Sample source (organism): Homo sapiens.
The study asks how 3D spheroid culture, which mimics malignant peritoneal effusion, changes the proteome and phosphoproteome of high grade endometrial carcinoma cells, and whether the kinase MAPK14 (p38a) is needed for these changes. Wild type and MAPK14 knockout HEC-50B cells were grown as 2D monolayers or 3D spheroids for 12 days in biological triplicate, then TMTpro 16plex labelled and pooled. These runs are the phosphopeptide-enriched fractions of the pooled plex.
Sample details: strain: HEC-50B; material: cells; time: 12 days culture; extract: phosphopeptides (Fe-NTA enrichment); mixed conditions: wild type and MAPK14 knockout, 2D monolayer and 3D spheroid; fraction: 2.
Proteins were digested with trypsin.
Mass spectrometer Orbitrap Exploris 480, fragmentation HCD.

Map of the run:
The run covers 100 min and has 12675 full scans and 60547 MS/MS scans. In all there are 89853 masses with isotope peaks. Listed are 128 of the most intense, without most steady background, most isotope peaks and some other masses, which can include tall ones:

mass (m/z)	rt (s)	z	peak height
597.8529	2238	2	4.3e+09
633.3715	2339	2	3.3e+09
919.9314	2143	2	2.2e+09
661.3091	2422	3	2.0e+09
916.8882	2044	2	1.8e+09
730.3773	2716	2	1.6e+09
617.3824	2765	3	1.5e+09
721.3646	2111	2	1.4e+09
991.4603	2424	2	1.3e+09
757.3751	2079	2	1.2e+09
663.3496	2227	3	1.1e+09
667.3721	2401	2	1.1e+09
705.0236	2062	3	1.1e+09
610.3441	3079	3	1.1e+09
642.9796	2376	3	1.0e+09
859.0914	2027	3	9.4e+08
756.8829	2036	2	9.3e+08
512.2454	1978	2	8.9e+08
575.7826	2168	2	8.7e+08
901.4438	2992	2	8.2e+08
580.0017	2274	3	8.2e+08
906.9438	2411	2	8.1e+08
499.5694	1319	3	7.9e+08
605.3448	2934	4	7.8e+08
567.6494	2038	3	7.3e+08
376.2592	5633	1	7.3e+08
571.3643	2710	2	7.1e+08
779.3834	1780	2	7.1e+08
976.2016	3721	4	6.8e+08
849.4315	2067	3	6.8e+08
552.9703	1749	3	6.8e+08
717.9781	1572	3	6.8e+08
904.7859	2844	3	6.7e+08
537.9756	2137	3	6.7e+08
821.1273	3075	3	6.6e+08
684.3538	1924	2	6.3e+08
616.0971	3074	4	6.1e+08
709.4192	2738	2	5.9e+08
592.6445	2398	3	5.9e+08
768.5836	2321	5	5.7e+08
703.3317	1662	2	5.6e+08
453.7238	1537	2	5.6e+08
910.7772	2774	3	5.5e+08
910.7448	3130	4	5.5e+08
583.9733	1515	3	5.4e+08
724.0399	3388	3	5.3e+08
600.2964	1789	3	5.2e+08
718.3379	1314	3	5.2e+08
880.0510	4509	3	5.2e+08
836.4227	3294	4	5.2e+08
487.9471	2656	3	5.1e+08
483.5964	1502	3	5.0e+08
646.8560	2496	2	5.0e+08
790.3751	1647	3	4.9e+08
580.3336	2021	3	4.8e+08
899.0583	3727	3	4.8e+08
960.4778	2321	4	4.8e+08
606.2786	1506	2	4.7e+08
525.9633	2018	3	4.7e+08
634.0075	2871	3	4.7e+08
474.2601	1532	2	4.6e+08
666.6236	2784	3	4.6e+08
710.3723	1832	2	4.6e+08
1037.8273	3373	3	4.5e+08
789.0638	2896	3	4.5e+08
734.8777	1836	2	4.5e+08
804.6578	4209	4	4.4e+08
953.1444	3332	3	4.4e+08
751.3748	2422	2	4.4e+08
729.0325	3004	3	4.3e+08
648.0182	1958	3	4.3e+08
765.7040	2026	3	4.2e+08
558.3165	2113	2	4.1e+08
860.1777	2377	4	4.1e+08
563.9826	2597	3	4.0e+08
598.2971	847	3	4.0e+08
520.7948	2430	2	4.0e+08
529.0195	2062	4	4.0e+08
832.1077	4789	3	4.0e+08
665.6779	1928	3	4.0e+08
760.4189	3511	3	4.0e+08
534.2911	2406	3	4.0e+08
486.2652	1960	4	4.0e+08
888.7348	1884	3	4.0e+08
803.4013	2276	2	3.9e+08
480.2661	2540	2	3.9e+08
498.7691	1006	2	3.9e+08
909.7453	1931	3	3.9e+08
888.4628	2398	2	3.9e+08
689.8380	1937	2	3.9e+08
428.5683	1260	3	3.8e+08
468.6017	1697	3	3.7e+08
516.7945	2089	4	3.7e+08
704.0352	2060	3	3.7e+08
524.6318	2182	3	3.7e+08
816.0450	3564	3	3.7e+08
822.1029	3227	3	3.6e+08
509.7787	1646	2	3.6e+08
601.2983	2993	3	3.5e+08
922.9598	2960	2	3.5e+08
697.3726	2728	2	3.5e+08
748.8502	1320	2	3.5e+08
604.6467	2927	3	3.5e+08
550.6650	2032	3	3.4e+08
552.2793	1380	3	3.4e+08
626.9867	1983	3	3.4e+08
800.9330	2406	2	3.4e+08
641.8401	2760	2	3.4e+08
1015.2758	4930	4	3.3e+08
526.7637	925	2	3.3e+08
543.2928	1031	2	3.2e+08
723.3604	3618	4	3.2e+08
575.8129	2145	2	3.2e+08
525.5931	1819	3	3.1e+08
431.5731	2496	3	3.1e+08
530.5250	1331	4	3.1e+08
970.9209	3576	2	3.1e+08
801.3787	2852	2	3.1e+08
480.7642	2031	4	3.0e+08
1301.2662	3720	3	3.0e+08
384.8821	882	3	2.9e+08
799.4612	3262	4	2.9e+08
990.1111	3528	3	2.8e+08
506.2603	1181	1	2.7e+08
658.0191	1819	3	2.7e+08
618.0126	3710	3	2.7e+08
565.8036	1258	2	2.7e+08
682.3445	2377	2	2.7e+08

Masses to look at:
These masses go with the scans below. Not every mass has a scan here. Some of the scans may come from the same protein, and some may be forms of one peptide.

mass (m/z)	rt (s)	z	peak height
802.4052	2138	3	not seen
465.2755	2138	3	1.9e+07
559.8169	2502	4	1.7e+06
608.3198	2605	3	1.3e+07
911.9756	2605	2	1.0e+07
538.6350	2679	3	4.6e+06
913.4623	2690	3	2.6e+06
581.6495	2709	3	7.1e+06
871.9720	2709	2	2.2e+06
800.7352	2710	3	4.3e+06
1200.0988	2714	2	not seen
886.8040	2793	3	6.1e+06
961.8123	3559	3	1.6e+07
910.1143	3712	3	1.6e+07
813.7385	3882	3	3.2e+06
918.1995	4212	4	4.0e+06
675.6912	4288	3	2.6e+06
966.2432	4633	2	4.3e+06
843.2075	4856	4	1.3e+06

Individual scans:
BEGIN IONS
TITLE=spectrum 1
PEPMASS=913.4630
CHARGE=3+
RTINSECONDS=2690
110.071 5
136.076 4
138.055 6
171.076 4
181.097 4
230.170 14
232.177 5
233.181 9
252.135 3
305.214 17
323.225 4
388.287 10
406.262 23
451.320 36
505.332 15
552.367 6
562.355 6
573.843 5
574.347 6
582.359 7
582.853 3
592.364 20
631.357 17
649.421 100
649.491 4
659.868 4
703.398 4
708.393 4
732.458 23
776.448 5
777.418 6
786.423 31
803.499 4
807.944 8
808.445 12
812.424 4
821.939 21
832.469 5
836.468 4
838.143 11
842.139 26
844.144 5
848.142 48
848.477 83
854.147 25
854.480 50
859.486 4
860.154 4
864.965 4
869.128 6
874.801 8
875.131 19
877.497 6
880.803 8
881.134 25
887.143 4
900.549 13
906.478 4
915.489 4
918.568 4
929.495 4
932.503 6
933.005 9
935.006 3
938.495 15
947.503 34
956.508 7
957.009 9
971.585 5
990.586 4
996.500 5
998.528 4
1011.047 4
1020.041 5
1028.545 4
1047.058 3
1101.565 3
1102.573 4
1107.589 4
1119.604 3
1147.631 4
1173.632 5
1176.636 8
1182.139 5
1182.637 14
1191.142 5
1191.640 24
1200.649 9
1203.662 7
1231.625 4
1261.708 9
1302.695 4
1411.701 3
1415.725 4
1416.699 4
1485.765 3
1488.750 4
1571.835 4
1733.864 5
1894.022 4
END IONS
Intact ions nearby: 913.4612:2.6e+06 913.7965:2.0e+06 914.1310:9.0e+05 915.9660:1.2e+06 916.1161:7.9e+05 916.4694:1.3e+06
Top hit: (+304.21)-TVSPSTIRDGPSS(+79.97)APAT(+79.97)PTK(+304.21)
Match confidence: 75%
Close rivals: (+304.21)-TVSPSTIRDGPS(+79.97)SAPAT(+79.97)PTK(+304.21), 20%
The doubt is over which residue is modified.
Source protein: Deubiquitinating protein VCPIP1 (VCPIP1, Q96JH7)
Matched peaks, assuming the first: cleaved tag (305.214); b1 (406.262); y1 (451.320); b2 (505.332); y2 (552.367); b8^2 (573.843); b3-H2O (574.347); b3 (592.364); b9^2 (631.357); y3 (649.421); b10^2 (659.868); b11^2 (708.393); y4-H3PO4 (732.458); b5 (776.448); b13-H3PO4^2 (786.423); y5-H3PO4 (803.499); y4-H2O (812.424); b14-H3PO4^2 (821.939); b6-H2O (859.486); b6 (877.497); precursor-H3PO4^3 (880.803); y6-H3PO4 (900.549); y7-H3PO4 (971.585); b7 (990.586); b17-H3PO4^2 (996.500); y6 (998.528); b9 (1261.708); b13-H3PO4 (1571.835)

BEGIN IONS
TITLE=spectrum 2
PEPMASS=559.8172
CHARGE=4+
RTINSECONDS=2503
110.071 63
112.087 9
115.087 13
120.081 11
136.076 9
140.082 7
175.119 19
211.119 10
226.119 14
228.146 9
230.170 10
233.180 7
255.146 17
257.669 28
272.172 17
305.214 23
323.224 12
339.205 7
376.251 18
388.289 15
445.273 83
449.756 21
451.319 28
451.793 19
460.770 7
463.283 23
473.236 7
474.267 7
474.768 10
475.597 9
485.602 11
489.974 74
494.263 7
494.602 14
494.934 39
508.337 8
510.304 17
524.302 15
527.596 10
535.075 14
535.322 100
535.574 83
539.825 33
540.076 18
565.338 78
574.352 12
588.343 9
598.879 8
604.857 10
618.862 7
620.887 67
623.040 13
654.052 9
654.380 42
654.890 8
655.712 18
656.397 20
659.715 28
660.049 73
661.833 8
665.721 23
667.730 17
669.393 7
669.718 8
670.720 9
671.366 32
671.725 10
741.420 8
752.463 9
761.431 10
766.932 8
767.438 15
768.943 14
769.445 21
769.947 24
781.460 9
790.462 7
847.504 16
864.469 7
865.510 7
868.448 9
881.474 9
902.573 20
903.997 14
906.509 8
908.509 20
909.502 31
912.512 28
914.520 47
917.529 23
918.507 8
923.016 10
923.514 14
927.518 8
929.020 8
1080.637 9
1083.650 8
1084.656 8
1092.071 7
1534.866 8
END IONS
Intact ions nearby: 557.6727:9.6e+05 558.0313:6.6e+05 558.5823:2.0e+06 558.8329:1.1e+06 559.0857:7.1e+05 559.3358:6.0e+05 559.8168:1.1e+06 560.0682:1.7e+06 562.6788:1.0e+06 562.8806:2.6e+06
Top hit: (+304.21)-AS(+79.97)PEARPQIPTK(+304.21)PR
Match confidence: 99%
Source protein: MICAL-like protein 1 (MICALL1, Q8N3F8)
Matched peaks: imm. R-NH3 (112.087); y1 (175.119); y2-NH3 (255.146); y2 (272.172); cleaved tag (305.214); internal PQI (339.205); b1 (376.251); b2-H3PO4 (445.273); b6-H3PO4^2 (449.756); y5^2 (451.793); y10^3 (489.974); y6^2 (508.337); precursor-H3PO4^4 (535.322); precursor-H3PO4^4+i (535.574); y12^3 (565.338); y8^2 (620.887); b4-H3PO4 (671.366); y11-NH3^2 (790.462); y12^2 (847.504); y5 (902.573)

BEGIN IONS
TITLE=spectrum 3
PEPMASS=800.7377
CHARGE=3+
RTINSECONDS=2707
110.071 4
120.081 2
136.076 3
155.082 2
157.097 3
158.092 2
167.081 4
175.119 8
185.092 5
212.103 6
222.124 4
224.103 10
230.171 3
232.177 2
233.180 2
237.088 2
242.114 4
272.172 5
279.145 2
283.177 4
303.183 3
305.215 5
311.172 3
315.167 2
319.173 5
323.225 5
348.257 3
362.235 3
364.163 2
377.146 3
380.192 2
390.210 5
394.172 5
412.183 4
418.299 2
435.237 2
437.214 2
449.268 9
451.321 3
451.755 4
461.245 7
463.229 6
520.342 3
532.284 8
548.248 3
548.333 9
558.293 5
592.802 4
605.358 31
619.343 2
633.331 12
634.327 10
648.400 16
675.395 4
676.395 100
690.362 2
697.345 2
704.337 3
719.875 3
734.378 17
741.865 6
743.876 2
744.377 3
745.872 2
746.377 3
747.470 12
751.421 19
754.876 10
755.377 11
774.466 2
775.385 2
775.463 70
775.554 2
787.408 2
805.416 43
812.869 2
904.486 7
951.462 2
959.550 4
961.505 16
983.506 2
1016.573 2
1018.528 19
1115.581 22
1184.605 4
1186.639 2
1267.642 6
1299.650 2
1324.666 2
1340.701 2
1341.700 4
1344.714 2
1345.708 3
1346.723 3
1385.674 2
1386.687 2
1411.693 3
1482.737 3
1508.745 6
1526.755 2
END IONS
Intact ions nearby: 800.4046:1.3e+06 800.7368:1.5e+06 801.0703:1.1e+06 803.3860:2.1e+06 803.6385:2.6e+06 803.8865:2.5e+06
Top hit: (+304.21)-GSVGAVPSGTS(+79.97)PGGVATTAAAGSR picked at isotope +1
Match confidence: 95%
Source protein: NF-X1-type zinc finger protein NFXL1 (NFXL1, Q6ZNB6)
Matched peaks: internal PG (155.082); internal VG (157.097); y1-NH3 (158.092); internal PS-H2O (167.081); y1 (175.119); internal PS (185.092); internal PGG (212.103); y5-H2O^2 (222.124); internal PSG-H2O (224.103); internal PSG (242.114); cleaved tag (305.215); internal PGGV (311.172); internal SVGA (315.167); y3 (319.173); b1 (362.235); y4 (390.210); b2 (449.268); y5 (461.245); a3 (520.342); y6 (532.284); b3 (548.333); y13^2 (558.293); y14-H3PO4^2 (592.802); b4 (605.358); y7 (633.331); a5 (648.400); b5 (676.395); y8 (734.378); a6 (747.470); b6 (775.463); y9-H2O (787.408); y9 (805.416); y18^2 (812.869); y10 (904.486); b8 (959.550); y11 (961.505); b9 (1016.573); y12 (1018.528); y13 (1115.581); y14-H3PO4 (1184.605); b11-H3PO4 (1186.639); y18-H3PO4 (1526.755)

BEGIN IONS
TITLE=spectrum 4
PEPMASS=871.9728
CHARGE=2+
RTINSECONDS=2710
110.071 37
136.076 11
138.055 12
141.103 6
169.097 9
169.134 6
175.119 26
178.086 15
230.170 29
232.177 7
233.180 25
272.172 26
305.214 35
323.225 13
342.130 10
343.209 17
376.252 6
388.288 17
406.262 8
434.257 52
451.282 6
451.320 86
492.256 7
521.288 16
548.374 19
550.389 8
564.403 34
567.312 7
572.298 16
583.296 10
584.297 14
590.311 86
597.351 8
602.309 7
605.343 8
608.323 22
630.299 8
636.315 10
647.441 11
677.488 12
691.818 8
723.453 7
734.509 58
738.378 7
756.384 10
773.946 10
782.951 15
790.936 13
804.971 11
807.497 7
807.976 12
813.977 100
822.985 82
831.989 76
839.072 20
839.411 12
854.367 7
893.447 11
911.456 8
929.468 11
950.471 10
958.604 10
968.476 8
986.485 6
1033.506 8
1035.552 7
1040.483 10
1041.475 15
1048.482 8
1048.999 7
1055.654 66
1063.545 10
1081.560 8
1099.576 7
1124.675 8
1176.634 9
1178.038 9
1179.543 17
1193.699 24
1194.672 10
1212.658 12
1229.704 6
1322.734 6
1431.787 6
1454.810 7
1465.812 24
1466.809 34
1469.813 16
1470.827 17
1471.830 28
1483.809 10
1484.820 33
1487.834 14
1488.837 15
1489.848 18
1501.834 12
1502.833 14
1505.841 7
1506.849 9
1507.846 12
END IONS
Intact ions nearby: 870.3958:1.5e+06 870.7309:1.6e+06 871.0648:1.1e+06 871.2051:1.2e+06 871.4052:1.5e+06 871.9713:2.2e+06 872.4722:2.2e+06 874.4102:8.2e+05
Top hit: (+304.21)-ESS(+79.97)PSHGLLK(+304.21)
Match confidence: 98%
Source protein: Deubiquitinating protein VCPIP1 (VCPIP1, Q96JH7)
Matched peaks: imm. H (110.071); cleaved tag (305.214); a1 (406.262); b1 (434.257); y1 (451.320); internal PSHGL (492.256); b2 (521.288); y2 (564.403); b3-H3PO4 (590.311); internal PSHGLL (605.343); y3 (677.488); y4 (734.509); precursor-H3PO4^2 (822.985); b5-H2O (854.367); b6-H3PO4 (911.456); y6 (958.604); b7-H3PO4 (968.476); y7 (1055.654); b8-H3PO4 (1081.560); y8-H3PO4 (1124.675); b8 (1179.543)

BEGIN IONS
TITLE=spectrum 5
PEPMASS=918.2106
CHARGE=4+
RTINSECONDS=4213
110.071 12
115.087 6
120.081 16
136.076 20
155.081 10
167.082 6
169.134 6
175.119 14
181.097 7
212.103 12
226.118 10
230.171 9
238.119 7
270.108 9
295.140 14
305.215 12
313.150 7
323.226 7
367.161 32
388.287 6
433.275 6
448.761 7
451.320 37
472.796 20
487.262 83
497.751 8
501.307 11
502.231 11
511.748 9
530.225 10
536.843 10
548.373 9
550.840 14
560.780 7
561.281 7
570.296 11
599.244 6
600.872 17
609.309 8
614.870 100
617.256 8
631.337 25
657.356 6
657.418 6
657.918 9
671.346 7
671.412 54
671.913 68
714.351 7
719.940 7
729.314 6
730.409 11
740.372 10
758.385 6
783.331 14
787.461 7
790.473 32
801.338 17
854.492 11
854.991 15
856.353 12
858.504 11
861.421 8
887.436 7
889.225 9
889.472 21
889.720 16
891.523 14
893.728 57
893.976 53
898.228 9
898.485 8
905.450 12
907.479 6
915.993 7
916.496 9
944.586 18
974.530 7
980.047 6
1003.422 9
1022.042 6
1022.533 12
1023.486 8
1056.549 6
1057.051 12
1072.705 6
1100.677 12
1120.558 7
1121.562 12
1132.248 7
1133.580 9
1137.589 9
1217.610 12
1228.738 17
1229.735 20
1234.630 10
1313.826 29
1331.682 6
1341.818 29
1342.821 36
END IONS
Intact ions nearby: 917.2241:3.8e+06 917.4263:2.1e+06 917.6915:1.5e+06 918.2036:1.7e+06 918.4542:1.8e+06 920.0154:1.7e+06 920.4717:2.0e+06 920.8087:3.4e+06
Top hit: (+304.21)-ENT(+79.97)PPVVISADQMVNEDSQVQITPNQK(+304.21)
Match confidence: 60%
Close rivals: other, 40%
Source protein: Telomere-associated protein RIF1 (RIF1, Q5UIP0), if the peptide is right
Matched peaks: cleaved tag (305.215); y1 (451.320); b3-H3PO4 (631.337); b3 (729.314); y4 (790.473); y5 (891.523); precursor-H3PO4^4 (893.728); precursor-H3PO4^4+i (893.976); b7 (1121.562); b8-NH3 (1217.610); b8 (1234.630)

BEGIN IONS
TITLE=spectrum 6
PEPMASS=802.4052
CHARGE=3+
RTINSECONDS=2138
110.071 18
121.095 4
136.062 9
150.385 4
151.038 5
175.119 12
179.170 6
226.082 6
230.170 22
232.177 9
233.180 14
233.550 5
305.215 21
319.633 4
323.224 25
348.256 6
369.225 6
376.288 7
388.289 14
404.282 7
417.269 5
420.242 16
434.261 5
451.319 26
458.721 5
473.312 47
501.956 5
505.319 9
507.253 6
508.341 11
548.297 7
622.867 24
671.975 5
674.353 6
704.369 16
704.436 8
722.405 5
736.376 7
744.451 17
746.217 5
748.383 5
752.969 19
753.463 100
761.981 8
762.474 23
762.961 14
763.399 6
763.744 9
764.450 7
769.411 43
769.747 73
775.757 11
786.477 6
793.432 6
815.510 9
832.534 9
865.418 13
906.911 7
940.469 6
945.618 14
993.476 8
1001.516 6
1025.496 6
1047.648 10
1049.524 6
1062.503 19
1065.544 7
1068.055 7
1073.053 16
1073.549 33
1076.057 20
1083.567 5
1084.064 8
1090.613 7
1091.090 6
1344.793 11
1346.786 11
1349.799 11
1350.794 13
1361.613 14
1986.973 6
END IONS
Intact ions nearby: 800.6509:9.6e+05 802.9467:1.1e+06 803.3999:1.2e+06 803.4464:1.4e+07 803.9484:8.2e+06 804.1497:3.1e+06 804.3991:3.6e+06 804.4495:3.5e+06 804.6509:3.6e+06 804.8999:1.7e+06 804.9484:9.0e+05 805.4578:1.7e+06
Top hit: (+304.21)-DQSTEQS(+79.97)PSDLPQRK(+304.21) picked at isotope +1
Match confidence: 95%
Source protein: Deubiquitinating protein VCPIP1 (VCPIP1, Q96JH7)
Matched peaks: cleaved tag (305.215); b1 (420.242); y1 (451.319); y5^2 (473.312); b2 (548.297); y8^2 (622.867); b4 (736.376); precursor-H3PO4^3 (769.411); precursor-H3PO4^3+i (769.747); y4-NH3 (815.510); y4 (832.534); b5 (865.418); y5 (945.618); b6 (993.476); b7-H3PO4 (1062.503); b10-H3PO4 (1361.613)

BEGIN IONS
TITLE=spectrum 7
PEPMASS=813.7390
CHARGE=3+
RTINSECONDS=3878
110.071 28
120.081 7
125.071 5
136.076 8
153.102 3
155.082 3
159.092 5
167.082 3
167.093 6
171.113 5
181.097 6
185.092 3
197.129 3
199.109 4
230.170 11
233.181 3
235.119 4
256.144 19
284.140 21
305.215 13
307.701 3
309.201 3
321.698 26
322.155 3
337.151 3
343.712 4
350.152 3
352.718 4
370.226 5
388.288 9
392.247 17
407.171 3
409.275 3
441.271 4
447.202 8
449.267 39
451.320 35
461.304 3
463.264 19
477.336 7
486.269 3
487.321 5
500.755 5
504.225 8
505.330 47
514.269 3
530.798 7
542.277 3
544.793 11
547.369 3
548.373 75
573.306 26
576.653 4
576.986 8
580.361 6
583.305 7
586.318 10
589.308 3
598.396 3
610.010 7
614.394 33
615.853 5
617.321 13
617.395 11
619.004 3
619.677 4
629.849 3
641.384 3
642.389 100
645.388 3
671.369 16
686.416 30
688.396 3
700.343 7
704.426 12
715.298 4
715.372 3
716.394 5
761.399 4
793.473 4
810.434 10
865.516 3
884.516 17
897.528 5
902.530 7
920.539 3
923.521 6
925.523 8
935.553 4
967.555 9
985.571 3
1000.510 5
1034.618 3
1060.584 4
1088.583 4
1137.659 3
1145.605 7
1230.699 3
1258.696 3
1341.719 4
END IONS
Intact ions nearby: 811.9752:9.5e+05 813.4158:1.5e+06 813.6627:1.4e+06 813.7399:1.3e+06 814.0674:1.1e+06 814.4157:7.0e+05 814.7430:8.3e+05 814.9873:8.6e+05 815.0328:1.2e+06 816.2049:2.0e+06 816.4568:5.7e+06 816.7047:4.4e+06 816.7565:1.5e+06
Top hit: (+304.21)-SLHPWYGIT(+79.97)PTSS(+79.97)PK(+304.21)
Match confidence: 99%
Source protein: MICAL-like protein 1 (MICALL1, Q8N3F8)
Matched peaks: imm. H (110.071); imm. Y (136.076); imm. W (159.092); internal GI (171.113); internal PT-H2O (181.097); internal PT (199.109); internal HP (235.119); internal PW-CO (256.144); internal PW (284.140); cleaved tag (305.215); y3-H3PO4^2 (309.201); b3^2 (321.698); internal WY-CO (322.155); internal WY (350.152); y4-H3PO4^2 (352.718); b4^2 (370.226); b1 (392.247); internal WYG (407.171); internal PWY (447.202); y1 (451.320); b5^2 (463.264); a2 (477.336); b2-H2O (487.321); y6^2 (500.755); internal PWYG (504.225); b2 (505.330); y7-H3PO4^2 (542.277); b6^2 (544.793); y2 (548.373); b7^2 (573.306); a3 (614.394); y3-H3PO4 (617.395); b8^2 (629.849); b3 (642.389); b9-H3PO4^2 (671.369); y4-H3PO4 (704.426); y3 (715.372); a5 (897.528); y6-H3PO4 (902.530); b5 (925.523); y6 (1000.510); a6 (1060.584); b6 (1088.583); b7 (1145.605); a8 (1230.699); b8 (1258.696); b9-H3PO4 (1341.719)

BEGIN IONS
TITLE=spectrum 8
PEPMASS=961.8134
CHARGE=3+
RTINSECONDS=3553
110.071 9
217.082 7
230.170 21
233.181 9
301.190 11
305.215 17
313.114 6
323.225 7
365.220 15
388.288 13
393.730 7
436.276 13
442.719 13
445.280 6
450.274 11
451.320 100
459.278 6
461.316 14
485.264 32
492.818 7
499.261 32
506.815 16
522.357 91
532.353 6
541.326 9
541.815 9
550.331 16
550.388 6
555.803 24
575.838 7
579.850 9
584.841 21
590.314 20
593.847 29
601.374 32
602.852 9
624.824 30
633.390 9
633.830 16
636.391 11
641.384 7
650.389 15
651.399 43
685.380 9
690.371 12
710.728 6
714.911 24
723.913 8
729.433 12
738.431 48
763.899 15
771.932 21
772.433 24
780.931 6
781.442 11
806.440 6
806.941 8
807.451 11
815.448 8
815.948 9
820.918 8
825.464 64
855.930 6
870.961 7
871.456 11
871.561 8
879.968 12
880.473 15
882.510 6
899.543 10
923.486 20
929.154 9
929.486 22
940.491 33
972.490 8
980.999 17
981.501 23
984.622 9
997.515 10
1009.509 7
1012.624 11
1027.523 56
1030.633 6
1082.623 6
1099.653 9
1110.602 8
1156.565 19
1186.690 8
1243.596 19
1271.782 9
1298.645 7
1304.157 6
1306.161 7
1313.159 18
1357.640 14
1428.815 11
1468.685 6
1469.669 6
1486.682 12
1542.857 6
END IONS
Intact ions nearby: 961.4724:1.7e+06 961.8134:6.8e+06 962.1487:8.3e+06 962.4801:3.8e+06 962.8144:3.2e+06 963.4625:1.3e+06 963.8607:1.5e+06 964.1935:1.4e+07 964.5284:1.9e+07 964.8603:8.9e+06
Top hit: (+304.21)-RAS(+79.97)QGLLSSIENSESDSSEAK(+304.21)
Match confidence: 99%
Source protein: Telomere-associated protein RIF1 (RIF1, Q5UIP0)
Matched peaks: internal SE (217.082); b3-H3PO4^2 (301.190); cleaved tag (305.215); b4-H3PO4^2 (365.220); b5-H3PO4^2 (393.730); b5^2 (442.719); b6-H3PO4^2 (450.274); y1 (451.320); b1 (461.316); b6^2 (499.261); b7-H3PO4^2 (506.815); y2 (522.357); b2 (532.353); b8-H3PO4^2 (550.331); b7^2 (555.803); b8-H2O^2 (590.314); b9-H3PO4^2 (593.847); b3-H3PO4 (601.374); y3-H2O (633.390); b9-H2O^2 (633.830); b10-H3PO4^2 (650.389); y3 (651.399); b10-H2O^2 (690.371); b11-H3PO4^2 (714.911); b4-H3PO4 (729.433); y4 (738.431); b11^2 (763.899); b12-H3PO4^2 (771.932); b12-H3PO4^2+i (772.433); y5-H2O (807.451); b13-H3PO4^2 (815.448); b13-H3PO4^2+i (815.948); b12^2 (820.918); y5 (825.464); b13-NH3^2 (855.930); b14-H3PO4^2 (879.968); b14-H3PO4^2+i (880.473); b6-H3PO4 (899.543); b15-H3PO4^2 (923.486); precursor-H3PO4^3 (929.154); precursor-H3PO4^3+i (929.486); y6 (940.491); b16-H3PO4^2 (980.999); b16-H3PO4^2+i (981.501); b6 (997.515); y7-H2O (1009.509); b7-H3PO4 (1012.624); y7 (1027.523); b8-H3PO4 (1099.653); b7 (1110.602); y8 (1156.565); b9-H3PO4 (1186.690); y9 (1243.596); y10 (1357.640); b11-H3PO4 (1428.815); y11-H2O (1468.685); y11-NH3 (1469.669); y11 (1486.682); b12-H3PO4 (1542.857)

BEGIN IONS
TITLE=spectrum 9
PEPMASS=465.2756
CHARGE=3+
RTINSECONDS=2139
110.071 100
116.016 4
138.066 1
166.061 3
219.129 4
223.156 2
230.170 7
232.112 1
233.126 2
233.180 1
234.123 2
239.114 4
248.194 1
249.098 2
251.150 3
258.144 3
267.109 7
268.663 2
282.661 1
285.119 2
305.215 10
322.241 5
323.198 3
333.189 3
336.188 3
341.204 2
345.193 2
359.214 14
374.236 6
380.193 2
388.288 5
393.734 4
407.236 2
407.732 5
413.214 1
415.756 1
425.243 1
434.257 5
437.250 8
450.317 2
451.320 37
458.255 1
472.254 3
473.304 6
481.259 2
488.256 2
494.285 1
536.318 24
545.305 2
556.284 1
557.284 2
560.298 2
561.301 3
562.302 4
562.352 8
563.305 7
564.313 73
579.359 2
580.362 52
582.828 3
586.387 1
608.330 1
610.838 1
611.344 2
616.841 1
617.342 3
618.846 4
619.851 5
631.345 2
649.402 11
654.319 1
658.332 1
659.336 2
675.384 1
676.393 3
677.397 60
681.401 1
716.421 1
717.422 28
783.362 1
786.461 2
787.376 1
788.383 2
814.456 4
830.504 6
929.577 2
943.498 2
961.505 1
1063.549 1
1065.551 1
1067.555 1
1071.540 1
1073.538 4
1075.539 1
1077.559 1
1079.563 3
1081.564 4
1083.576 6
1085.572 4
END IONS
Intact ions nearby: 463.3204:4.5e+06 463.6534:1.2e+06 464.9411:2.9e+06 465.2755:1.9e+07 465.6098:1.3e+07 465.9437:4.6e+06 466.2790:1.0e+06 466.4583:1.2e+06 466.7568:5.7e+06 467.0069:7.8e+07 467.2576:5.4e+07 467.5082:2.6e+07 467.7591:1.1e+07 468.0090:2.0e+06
Top hit: (+304.21)-GSNLHEK(+304.21) picked at isotope +1
Match confidence: 85%
Close rivals: other, 15%
Source protein: Telomere-associated protein RIF1 (RIF1, Q5UIP0)
Matched peaks: imm. H (110.071); internal LH-CO (223.156); internal HE-CO (239.114); internal HE-H2O (249.098); internal LH (251.150); internal HE (267.109); cleaved tag (305.215); y3^2 (359.214); internal LHE (380.193); y4^2 (415.756); y1 (451.320); b3-H2O (545.305); y2-H2O (562.352); b3 (563.305); b3+i (564.313); y2 (580.362); b4 (676.393); b4+i (677.397); y3 (717.422); y4 (830.504)

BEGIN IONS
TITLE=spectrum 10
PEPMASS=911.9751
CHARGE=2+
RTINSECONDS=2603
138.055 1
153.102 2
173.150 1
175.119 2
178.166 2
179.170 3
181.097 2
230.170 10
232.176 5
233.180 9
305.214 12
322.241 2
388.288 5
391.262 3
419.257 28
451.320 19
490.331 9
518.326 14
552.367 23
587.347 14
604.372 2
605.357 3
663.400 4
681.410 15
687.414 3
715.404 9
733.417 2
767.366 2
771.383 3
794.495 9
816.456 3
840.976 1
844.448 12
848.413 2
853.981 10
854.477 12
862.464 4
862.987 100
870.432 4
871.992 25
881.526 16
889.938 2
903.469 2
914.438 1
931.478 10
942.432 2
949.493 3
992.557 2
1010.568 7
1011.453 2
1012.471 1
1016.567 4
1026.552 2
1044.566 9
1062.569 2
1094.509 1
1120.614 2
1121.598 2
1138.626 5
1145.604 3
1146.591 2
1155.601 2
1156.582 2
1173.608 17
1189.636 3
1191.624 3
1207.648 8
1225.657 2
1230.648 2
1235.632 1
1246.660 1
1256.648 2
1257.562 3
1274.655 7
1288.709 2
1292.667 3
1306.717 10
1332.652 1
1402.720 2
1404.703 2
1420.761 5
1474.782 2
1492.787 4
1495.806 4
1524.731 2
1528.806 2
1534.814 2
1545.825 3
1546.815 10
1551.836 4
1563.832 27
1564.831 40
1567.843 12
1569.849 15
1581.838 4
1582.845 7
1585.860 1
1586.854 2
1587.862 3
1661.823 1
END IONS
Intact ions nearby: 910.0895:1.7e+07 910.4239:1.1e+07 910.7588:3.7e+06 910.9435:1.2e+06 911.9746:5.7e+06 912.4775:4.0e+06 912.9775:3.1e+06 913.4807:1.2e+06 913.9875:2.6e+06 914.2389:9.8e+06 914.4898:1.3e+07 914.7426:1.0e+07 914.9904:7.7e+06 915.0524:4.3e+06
Top hit: (+304.21)-NVS(+79.97)QESLETK(+304.21)
Match confidence: 99%
Source protein: Telomere-associated protein RIF1 (RIF1, Q5UIP0)
Matched peaks: cleaved tag (305.214); a1 (391.262); b1 (419.257); y1 (451.320); a2 (490.331); b2 (518.326); y2 (552.367); b3-H3PO4 (587.347); y3-H2O (663.400); y3 (681.410); b4-H3PO4 (715.404); y4 (794.495); b5-H3PO4 (844.448); precursor-H3PO4^2 (862.987); y5 (881.526); precursor-NH3^2 (903.469); b6-H3PO4 (931.478); b5 (942.432); y6-H2O (992.557); y6 (1010.568); b6-H2O (1011.453); b7-H3PO4 (1044.566); y7-H2O (1120.614); y7-NH3 (1121.598); y7 (1138.626); b8-H3PO4 (1173.608); y8-H3PO4 (1207.648); b9-H3PO4 (1274.655); y9-H3PO4 (1306.717); y9 (1404.703)

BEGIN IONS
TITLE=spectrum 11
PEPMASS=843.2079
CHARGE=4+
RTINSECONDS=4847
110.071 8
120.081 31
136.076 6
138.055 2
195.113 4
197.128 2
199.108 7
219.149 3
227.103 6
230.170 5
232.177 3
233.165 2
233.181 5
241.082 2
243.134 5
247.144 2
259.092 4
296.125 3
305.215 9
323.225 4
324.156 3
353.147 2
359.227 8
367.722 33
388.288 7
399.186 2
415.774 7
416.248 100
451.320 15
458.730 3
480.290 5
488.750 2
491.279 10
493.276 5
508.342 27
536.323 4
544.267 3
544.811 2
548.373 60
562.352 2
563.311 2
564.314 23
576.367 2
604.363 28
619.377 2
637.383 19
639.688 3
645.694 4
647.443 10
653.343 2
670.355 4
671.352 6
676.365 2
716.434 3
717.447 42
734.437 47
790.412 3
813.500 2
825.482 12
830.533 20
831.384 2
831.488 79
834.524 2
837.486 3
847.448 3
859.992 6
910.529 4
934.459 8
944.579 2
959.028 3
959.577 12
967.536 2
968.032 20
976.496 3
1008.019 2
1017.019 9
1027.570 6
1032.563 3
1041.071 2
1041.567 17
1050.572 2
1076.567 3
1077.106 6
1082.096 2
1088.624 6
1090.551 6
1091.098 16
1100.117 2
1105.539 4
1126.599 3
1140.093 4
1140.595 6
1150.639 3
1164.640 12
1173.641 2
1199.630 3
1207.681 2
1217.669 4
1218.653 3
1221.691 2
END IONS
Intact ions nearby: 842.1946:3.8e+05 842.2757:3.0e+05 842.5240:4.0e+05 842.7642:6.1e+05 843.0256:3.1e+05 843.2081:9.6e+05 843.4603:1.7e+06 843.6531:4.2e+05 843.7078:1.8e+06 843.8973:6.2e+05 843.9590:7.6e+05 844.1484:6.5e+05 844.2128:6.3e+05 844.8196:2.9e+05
Top hit: (+304.21)-GEILLEEEK(+304.21)S(+79.97)TDFVFIPPEGK(+304.21)
Match confidence: 85%
Close rivals: (+304.21)-GEILLEEEK(+304.21)ST(+79.97)DFVFIPPEGK(+304.21), 10%
The doubt is over which residue is modified.
Source protein: Telomere-associated protein RIF1 (RIF1, Q5UIP0)
Matched peaks, assuming the first: imm. F (120.081); internal PP (195.113); internal PE-CO (199.108); internal FV-CO (219.149); internal PE (227.103); internal EE-H2O (241.082); internal EI (243.134); internal FV (247.144); internal EE (259.092); cleaved tag (305.215); internal PPE (324.156); y4^2 (367.722); y5^2 (416.248); y1 (451.320); b2 (491.279); y2 (508.342); internal EK(+304.21) (562.352); a3 (576.367); b3 (604.363); y3-H2O (619.377); y3 (637.383); y4-H2O (716.434); b4 (717.447); y4 (734.437); b9^2 (825.482); b5 (830.533); y5 (831.488); b10-H3PO4^2 (859.992); b11-H3PO4^2 (910.529); y6 (944.579); b6 (959.577); b12-H3PO4^2 (968.032); b12-H2O^2 (1008.019); b12^2 (1017.019); b13-H3PO4^2 (1041.567); b7 (1088.624); b13^2 (1090.551); b14-H3PO4^2 (1091.098); b14^2 (1140.093); b14^2+i (1140.595); b15-H3PO4^2 (1164.640); b8 (1217.669)

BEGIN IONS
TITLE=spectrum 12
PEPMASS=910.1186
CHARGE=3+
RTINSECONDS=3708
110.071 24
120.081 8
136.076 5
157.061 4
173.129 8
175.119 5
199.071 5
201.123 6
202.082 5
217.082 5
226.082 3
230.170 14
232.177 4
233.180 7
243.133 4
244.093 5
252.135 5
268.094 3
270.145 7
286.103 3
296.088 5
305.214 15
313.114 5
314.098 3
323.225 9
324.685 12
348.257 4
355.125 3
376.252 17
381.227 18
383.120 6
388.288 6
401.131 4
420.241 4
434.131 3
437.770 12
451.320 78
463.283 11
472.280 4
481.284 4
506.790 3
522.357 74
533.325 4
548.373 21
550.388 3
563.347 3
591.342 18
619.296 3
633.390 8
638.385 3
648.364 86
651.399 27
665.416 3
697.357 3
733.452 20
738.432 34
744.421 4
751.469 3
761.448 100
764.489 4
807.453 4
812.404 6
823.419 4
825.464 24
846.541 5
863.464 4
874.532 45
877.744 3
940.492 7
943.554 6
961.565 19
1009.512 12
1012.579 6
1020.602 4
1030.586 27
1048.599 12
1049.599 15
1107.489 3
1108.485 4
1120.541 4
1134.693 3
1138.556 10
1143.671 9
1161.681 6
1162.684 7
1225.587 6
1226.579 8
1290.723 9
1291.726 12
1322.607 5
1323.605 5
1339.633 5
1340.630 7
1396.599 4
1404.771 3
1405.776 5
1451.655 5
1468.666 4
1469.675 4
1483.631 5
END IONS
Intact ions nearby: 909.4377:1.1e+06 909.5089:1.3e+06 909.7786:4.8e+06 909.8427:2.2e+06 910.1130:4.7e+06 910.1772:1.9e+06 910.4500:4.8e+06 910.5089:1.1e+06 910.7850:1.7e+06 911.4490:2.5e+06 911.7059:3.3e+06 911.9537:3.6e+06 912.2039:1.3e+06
Top hit: (+304.21)-ASQGLLSSIENSES(+79.97)DSSEAK(+304.21) picked at isotope +1
Match confidence: 98%
Source protein: Telomere-associated protein RIF1 (RIF1, Q5UIP0)
Matched peaks: internal LS-CO (173.129); internal SE-H2O (199.071); internal LS (201.123); internal NS (202.082); internal SE (217.082); internal EN-H2O (226.082); internal IE (243.133); internal EN (244.093); cleaved tag (305.214); a1 (348.257); b1 (376.252); y1 (451.320); b2 (463.283); y2 (522.357); a3 (563.347); b3 (591.342); y3-H2O (633.390); b4 (648.364); y3 (651.399); a5 (733.452); y4 (738.432); b5-NH3 (744.421); b5 (761.448); y5-H2O (807.453); y5 (825.464); a6 (846.541); b6 (874.532); y6 (940.492); b7-H2O (943.554); b7 (961.565); y7-H3PO4 (1009.512); a8 (1020.602); b8-H2O (1030.586); b8 (1048.599); b8+i (1049.599); y7 (1107.489); y7+i (1108.485); y8-H3PO4 (1138.556); b9-H2O (1143.671); b9 (1161.681); b9+i (1162.684); y9-H3PO4 (1225.587); b10 (1290.723); b10+i (1291.726); y10-H3PO4 (1339.633); y10-H3PO4+i (1340.630); b11 (1404.771); b11+i (1405.776); y11-H3PO4 (1468.666); y11-H3PO4+i (1469.675)

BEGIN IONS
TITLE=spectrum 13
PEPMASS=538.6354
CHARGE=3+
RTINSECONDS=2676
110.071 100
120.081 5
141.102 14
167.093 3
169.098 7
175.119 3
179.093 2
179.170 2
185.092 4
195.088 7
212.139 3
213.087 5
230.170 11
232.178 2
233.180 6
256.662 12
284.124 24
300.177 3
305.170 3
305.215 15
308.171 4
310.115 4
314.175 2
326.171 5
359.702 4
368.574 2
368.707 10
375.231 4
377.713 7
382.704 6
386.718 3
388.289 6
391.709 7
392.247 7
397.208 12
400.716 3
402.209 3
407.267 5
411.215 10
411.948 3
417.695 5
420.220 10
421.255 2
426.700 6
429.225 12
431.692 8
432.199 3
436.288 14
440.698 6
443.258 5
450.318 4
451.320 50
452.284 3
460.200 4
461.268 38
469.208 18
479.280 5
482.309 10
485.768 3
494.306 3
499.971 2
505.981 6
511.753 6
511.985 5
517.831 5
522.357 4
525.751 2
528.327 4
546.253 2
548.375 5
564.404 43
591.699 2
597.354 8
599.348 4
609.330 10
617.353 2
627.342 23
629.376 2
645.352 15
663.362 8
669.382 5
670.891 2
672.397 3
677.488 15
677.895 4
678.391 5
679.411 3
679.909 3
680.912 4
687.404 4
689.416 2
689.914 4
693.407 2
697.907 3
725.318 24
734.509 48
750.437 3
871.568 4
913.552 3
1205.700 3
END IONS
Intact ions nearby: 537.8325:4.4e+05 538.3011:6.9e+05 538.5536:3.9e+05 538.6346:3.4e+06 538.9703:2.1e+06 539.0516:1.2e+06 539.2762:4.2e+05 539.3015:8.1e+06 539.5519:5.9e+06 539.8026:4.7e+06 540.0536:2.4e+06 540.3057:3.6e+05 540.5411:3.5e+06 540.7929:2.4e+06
Relative to scan 4, the neutral mass is about 129.05 Da lighter. The peaks in common include that scan's y1, y2, y3 and y4. Shifted by that mass: that scan's b2 to 392.247 (b1 here).
Top hit: (+304.21)-SS(+79.97)PSHGLLK(+304.21)
Match confidence: 95%
Source protein: Deubiquitinating protein VCPIP1 (VCPIP1, Q96JH7)
Matched peaks: imm. H (110.071); internal HG-CO (167.093); internal PS (185.092); internal HG (195.088); cleaved tag (305.215); internal HGL (308.171); b5-H3PO4^2 (391.709); b1 (392.247); b6-H3PO4^2 (420.220); internal HGLL (421.255); b5-H2O^2 (431.692); y5^2 (436.288); b5^2 (440.698); y1 (451.320); b6-H2O^2 (460.200); b2-H3PO4 (461.268); b6^2 (469.208); precursor-H3PO4^3 (505.981); b7^2 (525.751); y7^2 (528.327); y2 (564.404); b4-H3PO4 (645.352); y3 (677.488); b4-H2O (725.318); y4 (734.509); y5 (871.568)

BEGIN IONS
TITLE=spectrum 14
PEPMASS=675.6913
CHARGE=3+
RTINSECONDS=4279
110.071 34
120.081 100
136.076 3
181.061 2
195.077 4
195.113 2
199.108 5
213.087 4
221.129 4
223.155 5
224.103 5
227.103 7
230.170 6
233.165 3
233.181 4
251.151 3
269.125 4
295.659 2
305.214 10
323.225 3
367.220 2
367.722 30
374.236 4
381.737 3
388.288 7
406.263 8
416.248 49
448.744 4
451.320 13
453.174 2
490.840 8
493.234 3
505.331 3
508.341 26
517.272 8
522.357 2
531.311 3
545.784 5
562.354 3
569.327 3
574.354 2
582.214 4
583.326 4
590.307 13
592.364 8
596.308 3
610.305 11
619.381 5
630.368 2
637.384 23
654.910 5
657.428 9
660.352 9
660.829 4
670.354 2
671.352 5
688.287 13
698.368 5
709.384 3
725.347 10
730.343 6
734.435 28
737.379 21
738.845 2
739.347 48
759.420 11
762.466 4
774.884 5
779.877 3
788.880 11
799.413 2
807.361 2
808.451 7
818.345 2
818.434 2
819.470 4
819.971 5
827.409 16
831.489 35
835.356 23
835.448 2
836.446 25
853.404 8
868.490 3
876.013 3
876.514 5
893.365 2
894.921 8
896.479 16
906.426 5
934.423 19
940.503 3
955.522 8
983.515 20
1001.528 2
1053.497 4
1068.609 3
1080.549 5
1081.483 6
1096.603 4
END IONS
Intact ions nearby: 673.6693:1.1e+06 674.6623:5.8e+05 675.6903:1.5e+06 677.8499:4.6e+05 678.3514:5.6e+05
Relative to scan 11, the neutral mass is about 1344.75 Da lighter. The peaks in common include that scan's y1, y2, y3, y4, y4^2, y5 and y5^2.
Top hit: (+304.21)-S(+79.97)TDFVFIPPEGK(+304.21)
Match confidence: 55%
Close rivals: (+304.21)-ST(+79.97)DFVFIPPEGK(+304.21), 40%
The doubt is over which residue is modified.
Source protein: Telomere-associated protein RIF1 (RIF1, Q5UIP0)
Matched peaks, assuming the first: imm. F (120.081); internal PP (195.113); internal PE-CO (199.108); internal PE (227.103); cleaved tag (305.214); y4^2 (367.722); y5^2 (416.248); y1 (451.320); y2 (508.341); b3-H3PO4 (590.307); y3 (637.384); b3 (688.287); y4 (734.435); b4-H3PO4 (737.379); a4 (807.361); y5 (831.489); b4 (835.356); b5-H3PO4 (836.446); a5 (906.426); b5 (934.423); b6-H3PO4 (983.515); a6 (1053.497); b6 (1081.483); b7-H3PO4 (1096.603)

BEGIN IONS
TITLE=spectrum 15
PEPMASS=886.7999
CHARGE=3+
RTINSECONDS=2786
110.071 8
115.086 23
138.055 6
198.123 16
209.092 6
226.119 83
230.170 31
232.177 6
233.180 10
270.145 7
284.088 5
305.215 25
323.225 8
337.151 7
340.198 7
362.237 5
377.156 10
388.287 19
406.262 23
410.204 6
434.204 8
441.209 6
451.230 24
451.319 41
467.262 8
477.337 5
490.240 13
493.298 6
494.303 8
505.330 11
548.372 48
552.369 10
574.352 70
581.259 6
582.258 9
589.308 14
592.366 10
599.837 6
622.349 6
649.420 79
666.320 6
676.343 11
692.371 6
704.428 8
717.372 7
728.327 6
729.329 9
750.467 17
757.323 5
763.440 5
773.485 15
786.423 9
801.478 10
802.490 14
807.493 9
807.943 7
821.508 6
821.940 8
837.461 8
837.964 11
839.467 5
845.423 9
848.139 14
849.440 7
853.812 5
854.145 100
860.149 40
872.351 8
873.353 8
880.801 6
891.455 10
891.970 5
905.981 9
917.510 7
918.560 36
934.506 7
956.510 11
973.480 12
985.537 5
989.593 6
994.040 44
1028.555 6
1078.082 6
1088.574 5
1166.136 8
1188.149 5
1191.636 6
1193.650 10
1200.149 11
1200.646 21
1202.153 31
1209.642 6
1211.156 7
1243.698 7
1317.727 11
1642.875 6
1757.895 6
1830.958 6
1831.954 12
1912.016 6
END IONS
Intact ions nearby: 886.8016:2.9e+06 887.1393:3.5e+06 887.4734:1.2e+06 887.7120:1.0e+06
Top hit: (+304.21)-TVS(+79.97)PSTIRDGPSSAPATPTK(+304.21)
Match confidence: 80%
Close rivals: (+304.21)-TVSPS(+79.97)TIRDGPSSAPATPTK(+304.21), 10%
The doubt is over which residue is modified.
Source protein: Deubiquitinating protein VCPIP1 (VCPIP1, Q96JH7)
Matched peaks, assuming the first: internal PAT (270.145); cleaved tag (305.215); b1 (406.262); y1 (451.319); a2 (477.337); b2 (505.330); y2 (552.369); b3-H3PO4 (574.352); b9-H3PO4^2 (622.349); y3 (649.420); y4 (750.467); b13-H3PO4^2 (786.423); y5 (821.508); b14-H3PO4^2 (821.940); precursor-H3PO4^3 (854.145); precursor-H2O^3 (880.801); b16-H3PO4^2 (905.981); y6 (918.560); b17-H3PO4^2 (956.510); y17-NH3^2 (985.537); y7 (989.593); y17^2 (994.040); y18-H3PO4^2 (1028.555); y19-H3PO4^2 (1078.082); b9-H3PO4 (1243.698); y11 (1317.727); b14-H3PO4 (1642.875); b17-H3PO4 (1912.016)

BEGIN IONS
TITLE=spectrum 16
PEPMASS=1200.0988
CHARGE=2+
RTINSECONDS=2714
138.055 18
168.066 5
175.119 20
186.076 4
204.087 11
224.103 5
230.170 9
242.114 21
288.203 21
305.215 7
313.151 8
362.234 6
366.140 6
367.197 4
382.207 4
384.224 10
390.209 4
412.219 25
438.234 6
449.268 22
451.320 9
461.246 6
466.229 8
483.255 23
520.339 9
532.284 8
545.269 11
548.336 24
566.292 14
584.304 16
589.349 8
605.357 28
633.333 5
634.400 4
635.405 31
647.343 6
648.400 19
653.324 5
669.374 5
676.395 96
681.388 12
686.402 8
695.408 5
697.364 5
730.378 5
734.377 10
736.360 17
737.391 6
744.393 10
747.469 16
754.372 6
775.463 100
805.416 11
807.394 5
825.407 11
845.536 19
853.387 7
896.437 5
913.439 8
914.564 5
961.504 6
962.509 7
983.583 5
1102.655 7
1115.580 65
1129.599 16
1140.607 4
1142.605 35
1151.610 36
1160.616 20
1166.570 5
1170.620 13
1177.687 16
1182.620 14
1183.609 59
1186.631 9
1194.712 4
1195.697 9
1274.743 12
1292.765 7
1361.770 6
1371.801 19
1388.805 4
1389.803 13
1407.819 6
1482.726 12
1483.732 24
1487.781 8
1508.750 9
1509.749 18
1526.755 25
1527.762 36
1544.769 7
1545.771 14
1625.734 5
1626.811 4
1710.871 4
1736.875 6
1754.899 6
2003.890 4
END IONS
Top hit: (+304.21)-GSVGAVPSGTS(+79.97)PGGVATTAAAGSR
Match confidence: 65%
Close rivals: (+304.21)-GSVGAVPS(+79.97)GTSPGGVATTAAAGSR, 25%; (+304.21)-GSVGAVPSGT(+79.97)SPGGVATTAAAGSR, 5%
The doubt is over which residue is modified.
Source protein: NF-X1-type zinc finger protein NFXL1 (NFXL1, Q6ZNB6)
Matched peaks, assuming the first: y1 (175.119); internal PSG-H2O (224.103); internal PSG (242.114); cleaved tag (305.215); b1 (362.234); internal PGGVA (382.207); y4 (390.209); b2 (449.268); y5 (461.246); internal PGGVAT (483.255); a3 (520.339); y6 (532.284); b3 (548.336); b4 (605.357); y7 (633.333); a5 (648.400); b5 (676.395); y8 (734.377); a6 (747.469); b6 (775.463); y9 (805.416); y11 (961.504); y11+i (962.509); y13 (1115.580); b11-H3PO4 (1186.631); y18-H3PO4 (1526.755); y18-H3PO4+i (1527.762)

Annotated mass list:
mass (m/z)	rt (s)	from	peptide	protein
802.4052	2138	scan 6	(+304.21)-DQSTEQS(+79.97)PSDLPQRK(+304.21) picked at isotope +1	VCPIP1
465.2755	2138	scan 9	(+304.21)-GSNLHEK(+304.21) picked at isotope +1	RIF1
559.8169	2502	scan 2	(+304.21)-AS(+79.97)PEARPQIPTK(+304.21)PR	MICALL1
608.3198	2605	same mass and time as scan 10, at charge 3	(+304.21)-NVS(+79.97)QESLETK(+304.21)	RIF1
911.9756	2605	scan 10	(+304.21)-NVS(+79.97)QESLETK(+304.21)	RIF1
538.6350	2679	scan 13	(+304.21)-SS(+79.97)PSHGLLK(+304.21)	VCPIP1
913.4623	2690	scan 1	(+304.21)-TVSPSTIRDGPSS(+79.97)APAT(+79.97)PTK(+304.21) (site uncertain)	VCPIP1
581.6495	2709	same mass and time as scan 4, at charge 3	(+304.21)-ESS(+79.97)PSHGLLK(+304.21)	VCPIP1
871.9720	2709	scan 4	(+304.21)-ESS(+79.97)PSHGLLK(+304.21)	VCPIP1
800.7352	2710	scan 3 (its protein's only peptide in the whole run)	(+304.21)-GSVGAVPSGTS(+79.97)PGGVATTAAAGSR picked at isotope +1	NFXL1 (rests on one peptide)
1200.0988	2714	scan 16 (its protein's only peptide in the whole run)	(+304.21)-GSVGAVPSGTS(+79.97)PGGVATTAAAGSR (site uncertain)	NFXL1 (rests on one peptide)
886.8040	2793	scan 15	(+304.21)-TVS(+79.97)PSTIRDGPSSAPATPTK(+304.21) (site uncertain)	VCPIP1
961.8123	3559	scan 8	(+304.21)-RAS(+79.97)QGLLSSIENSESDSSEAK(+304.21)	RIF1
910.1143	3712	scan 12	(+304.21)-ASQGLLSSIENSES(+79.97)DSSEAK(+304.21) picked at isotope +1	RIF1
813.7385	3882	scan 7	(+304.21)-SLHPWYGIT(+79.97)PTSS(+79.97)PK(+304.21)	MICALL1
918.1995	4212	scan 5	(+304.21)-ENT(+79.97)PPVVISADQMVNEDSQVQITPNQK(+304.21) (uncertain)	RIF1, if the peptide is right
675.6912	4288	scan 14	(+304.21)-S(+79.97)TDFVFIPPEGK(+304.21) (site uncertain)	RIF1
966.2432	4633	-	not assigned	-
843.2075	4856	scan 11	(+304.21)-GEILLEEEK(+304.21)S(+79.97)TDFVFIPPEGK(+304.21) (site uncertain)	RIF1

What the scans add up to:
- Scans 1, 4, 6, 13 and 15: 4 peptides of Deubiquitinating protein VCPIP1 (VCPIP1, Q96JH7). These scans cover residues 745-764, 996-1005 and 1126-1140 of its 1222 residues.
- Scans 2 and 7: 2 peptides of MICAL-like protein 1 (MICALL1, Q8N3F8). These scans cover residues 272-285 and 459-473 of its 863 residues.
- Scans 8, 9, 10, 11, 12 and 14: 6 peptides of Telomere-associated protein RIF1 (RIF1, Q5UIP0). These scans cover residues 1037-1057, 1482-1488, 1540-1560 and 1871-1880 of its 2472 residues. Scan 5 may belong here too.